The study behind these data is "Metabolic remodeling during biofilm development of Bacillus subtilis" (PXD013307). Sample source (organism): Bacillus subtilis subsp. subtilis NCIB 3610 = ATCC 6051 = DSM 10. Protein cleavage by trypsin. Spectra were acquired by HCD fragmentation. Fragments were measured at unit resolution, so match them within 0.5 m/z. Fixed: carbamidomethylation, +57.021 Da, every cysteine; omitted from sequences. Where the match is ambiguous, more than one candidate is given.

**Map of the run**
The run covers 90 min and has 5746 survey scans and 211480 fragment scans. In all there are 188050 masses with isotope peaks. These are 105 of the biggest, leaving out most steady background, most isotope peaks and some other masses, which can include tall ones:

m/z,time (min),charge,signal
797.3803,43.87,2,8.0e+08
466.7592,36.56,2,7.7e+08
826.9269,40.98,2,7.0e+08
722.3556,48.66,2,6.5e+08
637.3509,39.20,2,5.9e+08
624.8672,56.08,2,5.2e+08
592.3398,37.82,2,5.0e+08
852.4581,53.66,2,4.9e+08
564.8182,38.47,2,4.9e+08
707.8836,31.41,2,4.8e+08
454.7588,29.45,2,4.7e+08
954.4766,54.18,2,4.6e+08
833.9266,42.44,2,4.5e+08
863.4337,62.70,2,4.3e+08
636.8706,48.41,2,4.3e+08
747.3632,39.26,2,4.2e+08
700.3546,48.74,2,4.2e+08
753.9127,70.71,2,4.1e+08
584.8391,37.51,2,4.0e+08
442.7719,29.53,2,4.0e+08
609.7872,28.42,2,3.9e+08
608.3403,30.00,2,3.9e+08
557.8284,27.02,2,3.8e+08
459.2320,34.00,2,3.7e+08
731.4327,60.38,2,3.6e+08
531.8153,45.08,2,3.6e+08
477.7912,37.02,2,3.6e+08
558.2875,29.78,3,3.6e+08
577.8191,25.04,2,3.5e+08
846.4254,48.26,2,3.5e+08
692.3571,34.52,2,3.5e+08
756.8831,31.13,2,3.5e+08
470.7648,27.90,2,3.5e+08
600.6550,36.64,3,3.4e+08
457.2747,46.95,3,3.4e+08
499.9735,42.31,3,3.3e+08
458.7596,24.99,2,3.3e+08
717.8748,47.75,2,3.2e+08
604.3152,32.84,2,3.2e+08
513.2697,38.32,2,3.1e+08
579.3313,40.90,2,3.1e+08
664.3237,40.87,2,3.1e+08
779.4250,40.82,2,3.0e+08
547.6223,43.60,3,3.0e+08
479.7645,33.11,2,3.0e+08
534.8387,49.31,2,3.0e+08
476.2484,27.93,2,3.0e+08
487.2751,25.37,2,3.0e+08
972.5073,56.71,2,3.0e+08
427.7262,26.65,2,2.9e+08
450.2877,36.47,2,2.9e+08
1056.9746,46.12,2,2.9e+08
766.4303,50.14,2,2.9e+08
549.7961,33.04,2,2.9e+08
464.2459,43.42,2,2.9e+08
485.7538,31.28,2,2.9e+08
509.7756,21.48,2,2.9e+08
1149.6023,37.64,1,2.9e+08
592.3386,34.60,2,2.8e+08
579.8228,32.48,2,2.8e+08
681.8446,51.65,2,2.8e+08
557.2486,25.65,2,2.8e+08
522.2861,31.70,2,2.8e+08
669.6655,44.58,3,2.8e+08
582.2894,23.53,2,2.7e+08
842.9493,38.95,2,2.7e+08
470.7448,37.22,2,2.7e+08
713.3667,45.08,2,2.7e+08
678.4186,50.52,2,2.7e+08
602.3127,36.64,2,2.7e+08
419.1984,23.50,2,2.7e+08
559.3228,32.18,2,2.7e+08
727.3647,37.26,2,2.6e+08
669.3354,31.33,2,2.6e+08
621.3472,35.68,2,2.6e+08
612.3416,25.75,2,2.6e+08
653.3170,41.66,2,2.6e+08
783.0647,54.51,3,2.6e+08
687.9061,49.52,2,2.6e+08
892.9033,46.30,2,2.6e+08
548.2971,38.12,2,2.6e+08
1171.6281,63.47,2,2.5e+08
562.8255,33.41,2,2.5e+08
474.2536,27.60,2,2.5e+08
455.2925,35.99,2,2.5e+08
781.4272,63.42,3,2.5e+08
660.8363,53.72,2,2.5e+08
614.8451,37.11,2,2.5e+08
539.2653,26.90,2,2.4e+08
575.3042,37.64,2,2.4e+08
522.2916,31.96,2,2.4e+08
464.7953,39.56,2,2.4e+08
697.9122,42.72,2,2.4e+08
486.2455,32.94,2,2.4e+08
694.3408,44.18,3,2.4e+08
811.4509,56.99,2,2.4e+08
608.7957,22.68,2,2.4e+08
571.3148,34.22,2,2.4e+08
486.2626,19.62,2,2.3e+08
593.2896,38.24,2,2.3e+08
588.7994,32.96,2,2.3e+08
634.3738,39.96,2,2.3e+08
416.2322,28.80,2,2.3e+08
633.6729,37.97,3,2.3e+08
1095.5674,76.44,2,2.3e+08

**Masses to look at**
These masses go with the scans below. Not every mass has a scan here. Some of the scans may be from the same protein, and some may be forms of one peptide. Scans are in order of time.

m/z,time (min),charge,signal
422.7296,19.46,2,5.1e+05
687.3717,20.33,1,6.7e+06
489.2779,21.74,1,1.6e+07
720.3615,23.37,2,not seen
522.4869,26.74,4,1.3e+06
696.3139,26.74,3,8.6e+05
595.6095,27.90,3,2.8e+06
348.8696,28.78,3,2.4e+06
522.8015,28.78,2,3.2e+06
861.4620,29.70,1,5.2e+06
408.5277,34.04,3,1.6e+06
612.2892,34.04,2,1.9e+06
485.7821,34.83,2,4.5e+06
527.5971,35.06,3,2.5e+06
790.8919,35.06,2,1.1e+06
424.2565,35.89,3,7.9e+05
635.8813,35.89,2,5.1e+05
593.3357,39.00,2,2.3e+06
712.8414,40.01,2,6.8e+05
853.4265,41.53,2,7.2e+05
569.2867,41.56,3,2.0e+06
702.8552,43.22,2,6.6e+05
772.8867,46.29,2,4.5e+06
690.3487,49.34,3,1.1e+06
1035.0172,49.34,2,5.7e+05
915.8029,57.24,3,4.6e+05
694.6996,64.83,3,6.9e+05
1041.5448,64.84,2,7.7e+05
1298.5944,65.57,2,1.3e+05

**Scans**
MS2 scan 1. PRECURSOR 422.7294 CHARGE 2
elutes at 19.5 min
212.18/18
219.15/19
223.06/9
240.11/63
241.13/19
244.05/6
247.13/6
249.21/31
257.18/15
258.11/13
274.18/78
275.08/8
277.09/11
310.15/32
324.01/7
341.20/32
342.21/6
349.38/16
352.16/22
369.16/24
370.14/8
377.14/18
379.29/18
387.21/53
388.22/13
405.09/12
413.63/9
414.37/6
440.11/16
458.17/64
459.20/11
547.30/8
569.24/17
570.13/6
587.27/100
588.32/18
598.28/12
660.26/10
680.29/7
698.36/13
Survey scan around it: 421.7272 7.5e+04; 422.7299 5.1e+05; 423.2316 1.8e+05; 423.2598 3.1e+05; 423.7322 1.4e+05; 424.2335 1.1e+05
Best hit: EQEAIVR - 98%
From: Uncharacterized ATPase YjoB (yjoB, O34703)
Explained peaks: [(240.11, "b2-H2O"), (257.18, "y2-NH3"), (258.11, "b2"), (274.18, "y2"), (369.16, "b3-H2O"), (387.21, "y3"), (388.22, "y3 M+1"), (413.63, "parent-H2O 2+"), (440.11, "b4-H2O"), (458.17, "b4 or y4"), (587.27, "y5"), (588.32, "y5 M+1"), (698.36, "y6-NH3")]

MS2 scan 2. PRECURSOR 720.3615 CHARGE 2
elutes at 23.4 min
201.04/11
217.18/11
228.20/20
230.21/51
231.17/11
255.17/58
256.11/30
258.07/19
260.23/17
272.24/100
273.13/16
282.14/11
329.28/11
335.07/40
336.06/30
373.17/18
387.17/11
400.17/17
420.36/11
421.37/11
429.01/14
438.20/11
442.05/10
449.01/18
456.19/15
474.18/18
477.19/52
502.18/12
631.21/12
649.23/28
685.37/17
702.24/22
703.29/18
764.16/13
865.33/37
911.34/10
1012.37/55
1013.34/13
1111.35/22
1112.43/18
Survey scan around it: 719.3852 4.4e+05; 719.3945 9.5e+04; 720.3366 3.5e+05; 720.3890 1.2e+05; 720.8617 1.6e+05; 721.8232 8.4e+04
Best hit: KVTVFTDGDGGTSR - 99%
From: Uncharacterized ATPase YjoB (yjoB, O34703)
Explained peaks: [(228.20, "b2"), (329.28, "b3"), (400.17, "a4"), (477.19, "y5"), (631.21, "y7-H2O"), (649.23, "y7"), (764.16, "y8"), (865.33, "y9"), (1012.37, "y10"), (1013.34, "y10 M+1"), (1111.35, "y11"), (1112.43, "y11 M+1")]

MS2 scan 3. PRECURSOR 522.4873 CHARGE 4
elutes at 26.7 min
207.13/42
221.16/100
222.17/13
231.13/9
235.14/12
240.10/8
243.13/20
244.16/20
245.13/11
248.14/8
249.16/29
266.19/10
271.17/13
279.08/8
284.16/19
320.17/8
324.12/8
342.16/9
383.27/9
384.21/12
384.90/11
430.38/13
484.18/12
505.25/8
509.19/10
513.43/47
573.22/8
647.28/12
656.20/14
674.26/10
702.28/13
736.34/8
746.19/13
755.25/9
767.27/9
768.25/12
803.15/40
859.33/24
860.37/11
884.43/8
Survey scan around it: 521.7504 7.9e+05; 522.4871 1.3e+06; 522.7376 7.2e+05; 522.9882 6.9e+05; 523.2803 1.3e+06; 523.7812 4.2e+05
Best hit: TFAYDEDEKEPDYTVHK - 99%
From: Uncharacterized ATPase YjoB (yjoB, O34703)
Explained peaks: [(221.16, "a2"), (231.13, "b2-H2O"), (249.16, "b2"), (266.19, "y2-H2O"), (284.16, "y2"), (320.17, "b3"), (383.27, "y3"), (430.38, "y7 2+"), (484.18, "y4"), (647.28, "y5"), (736.34, "y12-H2O 2+"), (803.15, "y13 2+"), (859.33, "y7"), (860.37, "y7 M+1"), (884.43, "y14 2+")]

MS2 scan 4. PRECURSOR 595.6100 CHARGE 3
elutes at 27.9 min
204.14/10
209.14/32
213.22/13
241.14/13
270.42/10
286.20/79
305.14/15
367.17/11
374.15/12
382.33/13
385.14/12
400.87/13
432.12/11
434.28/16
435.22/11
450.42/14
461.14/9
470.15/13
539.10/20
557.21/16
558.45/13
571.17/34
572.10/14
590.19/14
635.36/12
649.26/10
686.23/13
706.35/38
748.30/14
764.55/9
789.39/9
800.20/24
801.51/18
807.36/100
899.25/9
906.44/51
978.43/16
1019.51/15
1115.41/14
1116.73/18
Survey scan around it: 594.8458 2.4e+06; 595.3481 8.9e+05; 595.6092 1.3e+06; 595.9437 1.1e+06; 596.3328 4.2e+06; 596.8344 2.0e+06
Best hit: HANFSISEVNDHCVR - 99%
From: Uncharacterized protein YdbB (ydbB, P96597)
Explained peaks: [(209.14, "b2"), (286.20, "y4 2+"), (305.14, "b3-H2O"), (400.87, "y6 2+"), (434.28, "y3"), (450.42, "y7 2+"), (470.15, "b4"), (539.10, "b5-H2O"), (557.21, "b5"), (571.17, "y4"), (572.10, "y4 M+1"), (649.26, "y11-H2O 2+"), (686.23, "y5"), (800.20, "y6"), (899.25, "y7"), (1115.41, "y9")]

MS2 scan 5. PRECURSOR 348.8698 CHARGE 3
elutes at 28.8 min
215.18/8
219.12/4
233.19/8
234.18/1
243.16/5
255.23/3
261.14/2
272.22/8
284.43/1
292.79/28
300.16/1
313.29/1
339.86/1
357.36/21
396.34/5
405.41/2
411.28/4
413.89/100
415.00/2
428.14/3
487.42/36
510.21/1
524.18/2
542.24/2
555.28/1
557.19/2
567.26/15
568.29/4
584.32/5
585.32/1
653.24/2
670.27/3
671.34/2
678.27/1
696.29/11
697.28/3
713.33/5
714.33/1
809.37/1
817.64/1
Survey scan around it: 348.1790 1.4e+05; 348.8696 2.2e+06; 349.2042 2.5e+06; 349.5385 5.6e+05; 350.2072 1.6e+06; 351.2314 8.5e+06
Best hit: AFLEGVRPR - 99%
From: Uncharacterized ATPase YjoB (yjoB, O34703)
Explained peaks: [(219.12, "b2"), (272.22, "y2"), (292.79, "y5 2+"), (357.36, "y6 2+"), (411.28, "y3-NH3"), (413.89, "y7 2+"), (428.14, "y3"), (487.42, "y8 2+"), (567.26, "y5-NH3"), (568.29, "y5-NH3 M+1"), (584.32, "y5"), (585.32, "y5 M+1"), (696.29, "y6-NH3"), (697.28, "y6-NH3 M+1"), (713.33, "y6"), (714.33, "y6 M+1")]

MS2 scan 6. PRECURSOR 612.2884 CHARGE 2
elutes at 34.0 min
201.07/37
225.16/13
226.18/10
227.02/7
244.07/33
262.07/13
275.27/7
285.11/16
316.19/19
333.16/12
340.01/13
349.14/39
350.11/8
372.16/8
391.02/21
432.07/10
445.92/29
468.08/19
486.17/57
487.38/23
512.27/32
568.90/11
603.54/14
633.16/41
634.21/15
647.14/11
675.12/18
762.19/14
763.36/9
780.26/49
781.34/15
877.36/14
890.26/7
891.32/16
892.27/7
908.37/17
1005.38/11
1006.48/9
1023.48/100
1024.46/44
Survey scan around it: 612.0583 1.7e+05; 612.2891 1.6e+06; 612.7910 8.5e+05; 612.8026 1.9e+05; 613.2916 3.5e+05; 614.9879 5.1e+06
Best hit: SIDQFFHSDK - 99%
From: Uncharacterized ATPase YjoB (yjoB, O34703)
Explained peaks: [(201.07, "b2"), (244.07, "y2-H2O"), (262.07, "y2"), (316.19, "b3"), (349.14, "y3"), (350.11, "y3 M+1"), (468.08, "y4-H2O"), (486.17, "y4"), (512.27, "y8 2+"), (568.90, "y9 2+"), (603.54, "parent-H2O 2+"), (633.16, "y5"), (634.21, "y5 M+1"), (780.26, "y6"), (781.34, "y6 M+1"), (890.26, "y7-H2O"), (891.32, "y7-NH3"), (892.27, "y7-NH3 M+1"), (908.37, "y7"), (1005.38, "y8-H2O"), (1023.48, "y8"), (1024.46, "y8 M+1")]

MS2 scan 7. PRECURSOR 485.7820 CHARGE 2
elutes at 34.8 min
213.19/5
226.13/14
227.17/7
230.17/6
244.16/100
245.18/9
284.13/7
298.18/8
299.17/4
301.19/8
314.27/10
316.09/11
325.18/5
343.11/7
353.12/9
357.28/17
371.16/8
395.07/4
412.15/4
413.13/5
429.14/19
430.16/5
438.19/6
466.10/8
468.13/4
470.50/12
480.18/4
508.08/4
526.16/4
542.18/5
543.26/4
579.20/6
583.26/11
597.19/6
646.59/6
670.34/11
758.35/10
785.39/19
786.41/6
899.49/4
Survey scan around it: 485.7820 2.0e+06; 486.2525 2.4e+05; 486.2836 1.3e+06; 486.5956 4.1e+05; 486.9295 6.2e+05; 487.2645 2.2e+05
Best hit: ANDSLLIPK - 99%
From: Uncharacterized protein YdbB (ydbB, P96597)
Explained peaks: [(226.13, "y2-H2O"), (244.16, "y2"), (284.13, "b3-NH3"), (301.19, "b3"), (357.28, "y3"), (371.16, "b4-NH3"), (470.50, "y4"), (583.26, "y5"), (597.19, "b6-NH3"), (670.34, "y6"), (785.39, "y7"), (786.41, "y7 M+1"), (899.49, "y8")]

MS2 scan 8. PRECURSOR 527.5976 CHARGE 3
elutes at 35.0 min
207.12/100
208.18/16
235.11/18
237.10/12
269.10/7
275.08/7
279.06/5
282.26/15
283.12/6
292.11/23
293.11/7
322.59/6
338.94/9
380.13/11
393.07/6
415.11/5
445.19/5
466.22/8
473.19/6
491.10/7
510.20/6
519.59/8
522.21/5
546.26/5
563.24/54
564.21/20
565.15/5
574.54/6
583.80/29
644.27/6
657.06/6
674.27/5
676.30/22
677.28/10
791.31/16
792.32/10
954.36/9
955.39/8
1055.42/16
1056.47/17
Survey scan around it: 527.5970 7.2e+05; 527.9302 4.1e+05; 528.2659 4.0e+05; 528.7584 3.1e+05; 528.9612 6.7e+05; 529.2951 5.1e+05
Best hit: SFYQTYDIPYKR - 99%
From: Uncharacterized ATPase YjoB (yjoB, O34703)
Explained peaks: [(207.12, "a2"), (235.11, "b2"), (282.26, "y4 2+"), (338.94, "y5 2+"), (380.13, "b3-H2O"), (466.22, "y3"), (546.26, "y4-NH3"), (563.24, "y4"), (564.21, "y4 M+1"), (583.80, "y9-NH3 2+ or y9-H2O 2+"), (674.27, "y10 2+"), (676.30, "y5"), (677.28, "y5 M+1"), (791.31, "y6"), (792.32, "y6 M+1"), (954.36, "y7"), (1055.42, "y8")]

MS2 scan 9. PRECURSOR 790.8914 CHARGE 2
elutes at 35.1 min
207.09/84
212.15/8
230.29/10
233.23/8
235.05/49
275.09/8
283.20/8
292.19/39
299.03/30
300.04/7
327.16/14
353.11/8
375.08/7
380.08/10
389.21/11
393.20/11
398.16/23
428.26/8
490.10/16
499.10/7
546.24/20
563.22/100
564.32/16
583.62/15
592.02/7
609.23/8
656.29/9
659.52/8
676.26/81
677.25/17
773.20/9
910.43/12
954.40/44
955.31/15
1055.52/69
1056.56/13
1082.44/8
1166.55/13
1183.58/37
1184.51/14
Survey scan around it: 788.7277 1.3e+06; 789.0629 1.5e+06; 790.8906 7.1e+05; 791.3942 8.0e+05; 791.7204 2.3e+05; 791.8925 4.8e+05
The same neutral mass as scan 8, in a different charge state and at about the same time. Recurring here: that scan's b2, y4, y5, y7 and y8.
Best hit: SFYQTYDIPYKR - 99%
From: Uncharacterized ATPase YjoB (yjoB, O34703)
Explained peaks: [(207.09, "a2"), (235.05, "b2"), (380.08, "b3-H2O"), (398.16, "b3"), (546.24, "y4-NH3"), (563.22, "y4"), (564.32, "y4 M+1"), (609.23, "b5-H2O"), (676.26, "y5"), (677.25, "y5 M+1"), (773.20, "b6-NH3"), (954.40, "y7"), (955.31, "y7 M+1"), (1055.52, "y8"), (1056.56, "y8 M+1"), (1166.55, "y9-NH3"), (1183.58, "y9"), (1184.51, "y9 M+1")]

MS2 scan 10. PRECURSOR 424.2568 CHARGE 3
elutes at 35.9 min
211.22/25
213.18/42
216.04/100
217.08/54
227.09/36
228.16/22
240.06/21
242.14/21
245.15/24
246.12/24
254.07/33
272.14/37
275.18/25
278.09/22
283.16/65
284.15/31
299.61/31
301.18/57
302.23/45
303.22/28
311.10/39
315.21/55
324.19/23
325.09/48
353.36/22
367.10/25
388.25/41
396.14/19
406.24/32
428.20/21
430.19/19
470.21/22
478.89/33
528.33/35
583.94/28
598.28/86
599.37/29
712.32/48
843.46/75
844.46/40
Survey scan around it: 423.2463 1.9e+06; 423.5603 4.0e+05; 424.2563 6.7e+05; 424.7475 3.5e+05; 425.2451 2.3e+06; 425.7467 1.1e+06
Best hit: SQVIMNPLLKK - 99%
From: Uncharacterized ATPase YjoB (yjoB, O34703)
Explained peaks: [(216.04, "b2"), (275.18, "y2"), (299.61, "y5 2+"), (315.21, "b3"), (388.25, "y3"), (428.20, "b4"), (478.89, "y8 2+"), (528.33, "y9 2+"), (598.28, "y5"), (599.37, "y5 M+1"), (712.32, "y6"), (843.46, "y7"), (844.46, "y7 M+1")]

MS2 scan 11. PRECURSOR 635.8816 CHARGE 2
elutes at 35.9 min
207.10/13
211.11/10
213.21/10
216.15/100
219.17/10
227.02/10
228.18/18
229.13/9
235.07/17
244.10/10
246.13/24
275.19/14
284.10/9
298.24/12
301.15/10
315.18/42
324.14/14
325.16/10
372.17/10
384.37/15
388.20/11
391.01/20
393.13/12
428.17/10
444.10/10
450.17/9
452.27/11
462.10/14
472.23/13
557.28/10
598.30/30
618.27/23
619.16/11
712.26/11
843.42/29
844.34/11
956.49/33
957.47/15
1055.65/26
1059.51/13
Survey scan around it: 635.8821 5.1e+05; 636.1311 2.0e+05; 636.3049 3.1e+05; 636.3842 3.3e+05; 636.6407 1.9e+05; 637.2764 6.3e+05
Same neutral mass as scan 10, in a different charge state and at about the same time. Recurring here: scan 10's b2, b3, b4, y2, y3, y5, y6 and y7.
Best hit: SQVIMNPLLKK - 99%
From: Uncharacterized ATPase YjoB (yjoB, O34703)
Explained peaks: [(216.15, "b2"), (275.19, "y2"), (298.24, "b3-NH3"), (315.18, "b3"), (388.20, "y3"), (428.17, "b4"), (598.30, "y5"), (712.26, "y6"), (843.42, "y7"), (844.34, "y7 M+1"), (956.49, "y8"), (957.47, "y8 M+1"), (1055.65, "y9")]

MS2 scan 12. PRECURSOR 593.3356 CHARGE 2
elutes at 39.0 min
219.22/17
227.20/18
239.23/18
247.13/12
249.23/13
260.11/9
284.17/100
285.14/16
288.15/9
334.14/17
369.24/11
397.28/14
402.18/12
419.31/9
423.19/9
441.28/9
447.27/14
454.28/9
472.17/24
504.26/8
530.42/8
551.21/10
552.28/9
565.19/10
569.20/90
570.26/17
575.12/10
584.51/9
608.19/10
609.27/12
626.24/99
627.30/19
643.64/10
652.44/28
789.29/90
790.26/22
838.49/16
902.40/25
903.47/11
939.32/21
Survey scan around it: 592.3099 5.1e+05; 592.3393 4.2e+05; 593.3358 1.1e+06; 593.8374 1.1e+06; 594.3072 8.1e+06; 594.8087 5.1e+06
Best hit: GILLYGPPGNGK - 99%
From: Uncharacterized ATPase YjoB (yjoB, O34703)
Explained peaks: [(284.17, "b3"), (369.24, "a4"), (397.28, "b4"), (472.17, "y5"), (569.20, "y6"), (570.26, "y6 M+1"), (584.51, "parent-H2O 2+"), (609.27, "y7-NH3"), (626.24, "y7"), (627.30, "y7 M+1"), (789.29, "y8"), (790.26, "y8 M+1"), (902.40, "y9"), (903.47, "y9 M+1")]

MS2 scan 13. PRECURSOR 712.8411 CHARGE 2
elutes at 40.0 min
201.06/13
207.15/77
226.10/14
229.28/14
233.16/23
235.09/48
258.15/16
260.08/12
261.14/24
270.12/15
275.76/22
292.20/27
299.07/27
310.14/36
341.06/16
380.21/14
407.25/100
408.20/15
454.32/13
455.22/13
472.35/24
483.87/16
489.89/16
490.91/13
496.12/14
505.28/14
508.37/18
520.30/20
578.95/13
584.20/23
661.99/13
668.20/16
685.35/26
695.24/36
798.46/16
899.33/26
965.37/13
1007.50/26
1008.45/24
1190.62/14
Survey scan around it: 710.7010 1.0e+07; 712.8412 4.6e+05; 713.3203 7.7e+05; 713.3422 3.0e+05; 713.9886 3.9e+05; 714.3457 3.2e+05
Compared with scan 9, the neutral mass is about 156.10 Da lighter. The peaks in common include scan 9's b2. Moved by the same mass: scan 9's y4 to 407.25 (y3 here), y5 to 520.30 (y4 here), y7 to 798.46 (y6 here), y8 to 899.33 (y7 here).
Best hit: SFYQTYDIPYK - 99%
From: Uncharacterized ATPase YjoB (yjoB, O34703)
Explained peaks: [(207.15, "a2"), (235.09, "b2"), (292.20, "y2-H2O"), (310.14, "y2"), (380.21, "b3-H2O"), (407.25, "y3"), (408.20, "y3 M+1"), (505.28, "y8-H2O 2+"), (520.30, "y4"), (798.46, "y6"), (899.33, "y7"), (1190.62, "y9")]

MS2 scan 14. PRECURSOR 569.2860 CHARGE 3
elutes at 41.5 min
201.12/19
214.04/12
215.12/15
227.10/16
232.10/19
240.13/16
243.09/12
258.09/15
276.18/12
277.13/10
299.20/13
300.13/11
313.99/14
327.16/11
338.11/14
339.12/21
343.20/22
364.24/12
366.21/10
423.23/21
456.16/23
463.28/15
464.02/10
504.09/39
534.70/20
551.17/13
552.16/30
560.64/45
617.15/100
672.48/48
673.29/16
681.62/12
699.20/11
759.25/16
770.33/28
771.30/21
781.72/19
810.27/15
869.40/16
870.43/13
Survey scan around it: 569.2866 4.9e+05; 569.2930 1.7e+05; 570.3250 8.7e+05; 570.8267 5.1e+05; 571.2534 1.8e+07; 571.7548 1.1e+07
Best hit: SGSLEPEHVAYIFEK - 99%
From: Uncharacterized ATPase YjoB (yjoB, O34703)
Explained peaks: [(214.04, "b3-H2O"), (232.10, "b3"), (258.09, "y2-H2O"), (276.18, "y2"), (327.16, "b4-H2O"), (423.23, "y3"), (456.16, "b5-H2O"), (504.09, "y8 2+ or b10 2+"), (617.15, "y10 2+"), (672.48, "y11-H2O 2+"), (681.62, "y11 2+"), (699.20, "y5"), (770.33, "y6"), (781.72, "y13 2+"), (810.27, "y14 2+"), (869.40, "y7")]

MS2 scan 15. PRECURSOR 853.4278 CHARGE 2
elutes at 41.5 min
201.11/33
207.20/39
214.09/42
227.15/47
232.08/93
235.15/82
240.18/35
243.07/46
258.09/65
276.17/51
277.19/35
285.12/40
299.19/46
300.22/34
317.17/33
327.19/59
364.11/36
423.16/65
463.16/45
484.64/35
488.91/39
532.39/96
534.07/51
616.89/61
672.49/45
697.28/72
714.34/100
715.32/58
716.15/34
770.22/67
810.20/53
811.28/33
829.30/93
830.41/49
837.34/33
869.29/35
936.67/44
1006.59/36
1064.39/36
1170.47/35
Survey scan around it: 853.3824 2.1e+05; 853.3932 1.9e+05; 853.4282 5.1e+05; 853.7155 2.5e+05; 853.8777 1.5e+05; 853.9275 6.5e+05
Same neutral mass as scan 14, at another charge and at about the same time. Recurring here: that scan's b3, y2, y3, y6, y7, y10 2+ and y14 2+.
Best hit: SGSLEPEHVAYIFEK - 99%
From: Uncharacterized ATPase YjoB (yjoB, O34703)
Explained peaks: [(214.09, "b3-H2O"), (232.08, "b3"), (276.17, "y2"), (327.19, "b4-H2O"), (423.16, "y3"), (616.89, "y10 2+"), (770.22, "y6"), (810.20, "y14 2+"), (837.34, "b8"), (869.29, "y7"), (1006.59, "y8"), (1170.47, "b11")]

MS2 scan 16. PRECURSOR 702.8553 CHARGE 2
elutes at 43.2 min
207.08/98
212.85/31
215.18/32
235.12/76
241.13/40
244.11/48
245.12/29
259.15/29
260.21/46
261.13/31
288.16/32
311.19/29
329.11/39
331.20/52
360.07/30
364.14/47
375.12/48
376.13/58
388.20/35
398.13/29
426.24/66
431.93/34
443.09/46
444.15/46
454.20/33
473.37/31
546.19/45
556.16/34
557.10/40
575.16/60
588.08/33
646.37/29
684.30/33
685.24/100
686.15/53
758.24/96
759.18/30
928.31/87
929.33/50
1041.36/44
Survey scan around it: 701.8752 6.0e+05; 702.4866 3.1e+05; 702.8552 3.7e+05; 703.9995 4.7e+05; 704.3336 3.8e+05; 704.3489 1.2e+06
Best hit: AYEIGLPDEELR - 99%
From: Uncharacterized ATPase YjoB (yjoB, O34703)
Explained peaks: [(207.08, "a2"), (235.12, "b2"), (288.16, "y2"), (364.14, "b3"), (546.19, "y4"), (758.24, "y6"), (759.18, "y6 M+1"), (928.31, "y8"), (929.33, "y8 M+1"), (1041.36, "y9")]

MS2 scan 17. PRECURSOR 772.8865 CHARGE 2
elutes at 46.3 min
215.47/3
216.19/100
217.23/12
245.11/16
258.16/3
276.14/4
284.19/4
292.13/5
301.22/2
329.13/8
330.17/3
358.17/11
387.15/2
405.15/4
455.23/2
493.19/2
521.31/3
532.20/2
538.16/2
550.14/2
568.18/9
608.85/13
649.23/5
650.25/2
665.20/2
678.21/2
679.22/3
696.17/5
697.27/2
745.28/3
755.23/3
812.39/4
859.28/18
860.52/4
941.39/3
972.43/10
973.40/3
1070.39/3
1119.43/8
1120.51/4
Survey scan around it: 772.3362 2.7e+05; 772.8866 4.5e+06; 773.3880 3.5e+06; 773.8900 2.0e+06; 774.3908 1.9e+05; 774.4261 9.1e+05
Best hit: TNIPFIYQYEEK - 99%
From: Uncharacterized ATPase YjoB (yjoB, O34703)
Explained peaks: [(216.19, "b2"), (258.16, "y2-H2O"), (276.14, "y2"), (301.22, "a3"), (329.13, "b3"), (387.15, "y3-H2O"), (405.15, "y3"), (550.14, "y4-H2O"), (568.18, "y4"), (608.85, "y9 2+"), (665.20, "y10 2+"), (679.22, "y5-NH3"), (696.17, "y5"), (697.27, "y5 M+1"), (859.28, "y6"), (972.43, "y7"), (973.40, "y7 M+1"), (1119.43, "y8"), (1120.51, "y8 M+1")]

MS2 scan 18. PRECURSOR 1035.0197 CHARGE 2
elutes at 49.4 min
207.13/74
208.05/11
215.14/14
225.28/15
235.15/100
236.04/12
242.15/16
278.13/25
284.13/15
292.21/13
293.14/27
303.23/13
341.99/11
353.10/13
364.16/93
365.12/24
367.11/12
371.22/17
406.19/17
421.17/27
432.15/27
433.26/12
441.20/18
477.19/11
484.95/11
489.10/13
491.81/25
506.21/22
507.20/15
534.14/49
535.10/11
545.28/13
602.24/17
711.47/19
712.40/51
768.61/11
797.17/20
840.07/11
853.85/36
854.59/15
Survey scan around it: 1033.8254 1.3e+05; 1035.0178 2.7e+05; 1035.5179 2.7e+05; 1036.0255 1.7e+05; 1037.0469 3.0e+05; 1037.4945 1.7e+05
Best hit: AYEIGLPDEELRLEYMK - 90%
From: Uncharacterized ATPase YjoB (yjoB, O34703)
Explained peaks: [(207.13, "a2"), (235.15, "b2"), (278.13, "y2"), (364.16, "b3"), (365.12, "b3 M+1"), (441.20, "y3"), (477.19, "b4"), (506.21, "a5"), (534.14, "b5"), (535.10, "b5 M+1"), (768.61, "y12 2+"), (797.17, "y13 2+"), (853.85, "y14 2+")]

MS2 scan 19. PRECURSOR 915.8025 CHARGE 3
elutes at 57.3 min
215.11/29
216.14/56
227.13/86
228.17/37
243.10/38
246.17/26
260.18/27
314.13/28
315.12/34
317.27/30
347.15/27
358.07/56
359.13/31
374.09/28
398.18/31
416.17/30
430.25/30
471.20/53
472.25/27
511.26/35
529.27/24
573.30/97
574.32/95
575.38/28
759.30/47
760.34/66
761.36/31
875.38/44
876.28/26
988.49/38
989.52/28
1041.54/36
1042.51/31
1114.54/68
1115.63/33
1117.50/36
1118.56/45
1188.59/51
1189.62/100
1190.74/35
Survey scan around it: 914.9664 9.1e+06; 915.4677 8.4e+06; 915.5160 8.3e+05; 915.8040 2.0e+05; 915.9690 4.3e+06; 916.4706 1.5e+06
Best hit: unassigned

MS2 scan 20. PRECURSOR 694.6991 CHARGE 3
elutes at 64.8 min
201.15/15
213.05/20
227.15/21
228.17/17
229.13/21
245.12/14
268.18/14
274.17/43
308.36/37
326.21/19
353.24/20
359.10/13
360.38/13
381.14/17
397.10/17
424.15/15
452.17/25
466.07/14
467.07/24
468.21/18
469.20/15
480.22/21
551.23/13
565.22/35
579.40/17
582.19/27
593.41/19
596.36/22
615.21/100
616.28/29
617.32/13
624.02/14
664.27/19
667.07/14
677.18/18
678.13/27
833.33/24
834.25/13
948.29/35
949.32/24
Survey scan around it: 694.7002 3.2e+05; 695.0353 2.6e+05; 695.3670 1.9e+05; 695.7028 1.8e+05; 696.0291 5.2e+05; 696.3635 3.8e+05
Best hit: LAPAVLVIEDIDSMPEDVR - 99%
From: Uncharacterized ATPase YjoB (yjoB, O34703)
Explained peaks: [(274.17, "y2"), (308.36, "y5 2+"), (353.24, "b4"), (424.15, "a5"), (452.17, "b5"), (565.22, "b6"), (615.21, "y5"), (616.28, "y5 M+1"), (664.27, "b7"), (833.33, "y7"), (834.25, "y7 M+1"), (948.29, "y8")]

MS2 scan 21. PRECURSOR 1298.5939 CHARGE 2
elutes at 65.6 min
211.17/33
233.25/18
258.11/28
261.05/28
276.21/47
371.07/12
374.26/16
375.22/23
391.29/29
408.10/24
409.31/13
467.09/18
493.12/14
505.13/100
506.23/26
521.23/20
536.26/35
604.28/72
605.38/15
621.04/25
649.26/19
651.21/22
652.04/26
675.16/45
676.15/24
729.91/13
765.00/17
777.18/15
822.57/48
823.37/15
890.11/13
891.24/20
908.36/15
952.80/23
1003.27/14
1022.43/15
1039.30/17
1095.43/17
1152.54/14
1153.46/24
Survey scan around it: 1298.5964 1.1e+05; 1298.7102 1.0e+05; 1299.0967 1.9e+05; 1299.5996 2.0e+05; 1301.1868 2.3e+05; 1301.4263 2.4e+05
Best hit: IPYFQDGSIMSFDCLFAVNDEK - 99%
From: Uncharacterized ATPase YjoB (yjoB, O34703)
Explained peaks: [(211.17, "b2"), (258.11, "y2-H2O"), (276.21, "y2"), (374.26, "b3"), (391.29, "y3"), (493.12, "a4"), (505.13, "y4"), (506.23, "y4 M+1"), (521.23, "b4"), (604.28, "y5"), (605.38, "y5 M+1"), (649.26, "b5"), (675.16, "y6"), (676.15, "y6 M+1"), (822.57, "y7"), (823.37, "y7 M+1"), (891.24, "b8-NH3"), (908.36, "b8"), (1003.27, "b9-H2O"), (1095.43, "y9"), (1152.54, "b10")]

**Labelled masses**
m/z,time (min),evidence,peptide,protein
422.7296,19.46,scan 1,EQEAIVR,yjoB
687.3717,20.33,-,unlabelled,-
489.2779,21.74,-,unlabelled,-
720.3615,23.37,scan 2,KVTVFTDGDGGTSR,yjoB
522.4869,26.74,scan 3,TFAYDEDEKEPDYTVHK,yjoB
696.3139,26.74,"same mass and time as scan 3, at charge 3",TFAYDEDEKEPDYTVHK,yjoB
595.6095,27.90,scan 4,HANFSISEVNDHCVR,ydbB
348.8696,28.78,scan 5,AFLEGVRPR,yjoB
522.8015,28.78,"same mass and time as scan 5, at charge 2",AFLEGVRPR,yjoB
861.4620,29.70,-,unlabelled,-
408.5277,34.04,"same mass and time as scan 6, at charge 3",SIDQFFHSDK,yjoB
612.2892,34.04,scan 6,SIDQFFHSDK,yjoB
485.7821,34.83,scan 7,ANDSLLIPK,ydbB
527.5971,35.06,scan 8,SFYQTYDIPYKR,yjoB
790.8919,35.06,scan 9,SFYQTYDIPYKR,yjoB
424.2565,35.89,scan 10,SQVIMNPLLKK,yjoB
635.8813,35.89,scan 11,SQVIMNPLLKK,yjoB
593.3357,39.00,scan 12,GILLYGPPGNGK,yjoB
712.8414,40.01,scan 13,SFYQTYDIPYK,yjoB
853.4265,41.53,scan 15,SGSLEPEHVAYIFEK,yjoB
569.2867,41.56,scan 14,SGSLEPEHVAYIFEK,yjoB
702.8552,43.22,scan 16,AYEIGLPDEELR,yjoB
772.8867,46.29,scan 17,TNIPFIYQYEEK,yjoB
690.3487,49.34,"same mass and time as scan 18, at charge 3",AYEIGLPDEELRLEYMK,yjoB
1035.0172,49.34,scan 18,AYEIGLPDEELRLEYMK,yjoB
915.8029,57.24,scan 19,unlabelled,-
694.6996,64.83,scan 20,LAPAVLVIEDIDSMPEDVR,yjoB
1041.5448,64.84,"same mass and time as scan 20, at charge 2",LAPAVLVIEDIDSMPEDVR,yjoB
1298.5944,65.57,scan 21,IPYFQDGSIMSFDCLFAVNDEK,yjoB

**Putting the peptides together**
- Scans 1, 2, 3, 5, 6, 8, 9, 10, 11, 12, 13, 14, 15, 16, 17, 18, 20 and 21: 15 peptides of Uncharacterized ATPase YjoB (yjoB, O34703). These scans cover residues 2-13, 66-80, 85-101, 120-141, 144-152, 160-180, 185-195, 200-233, 272-290 and 332-348 of its 423 residues.
- Scans 4 and 7: 2 peptides of Uncharacterized protein YdbB (ydbB, P96597). These scans cover residues 18-32 and 73-81 of its 113 residues.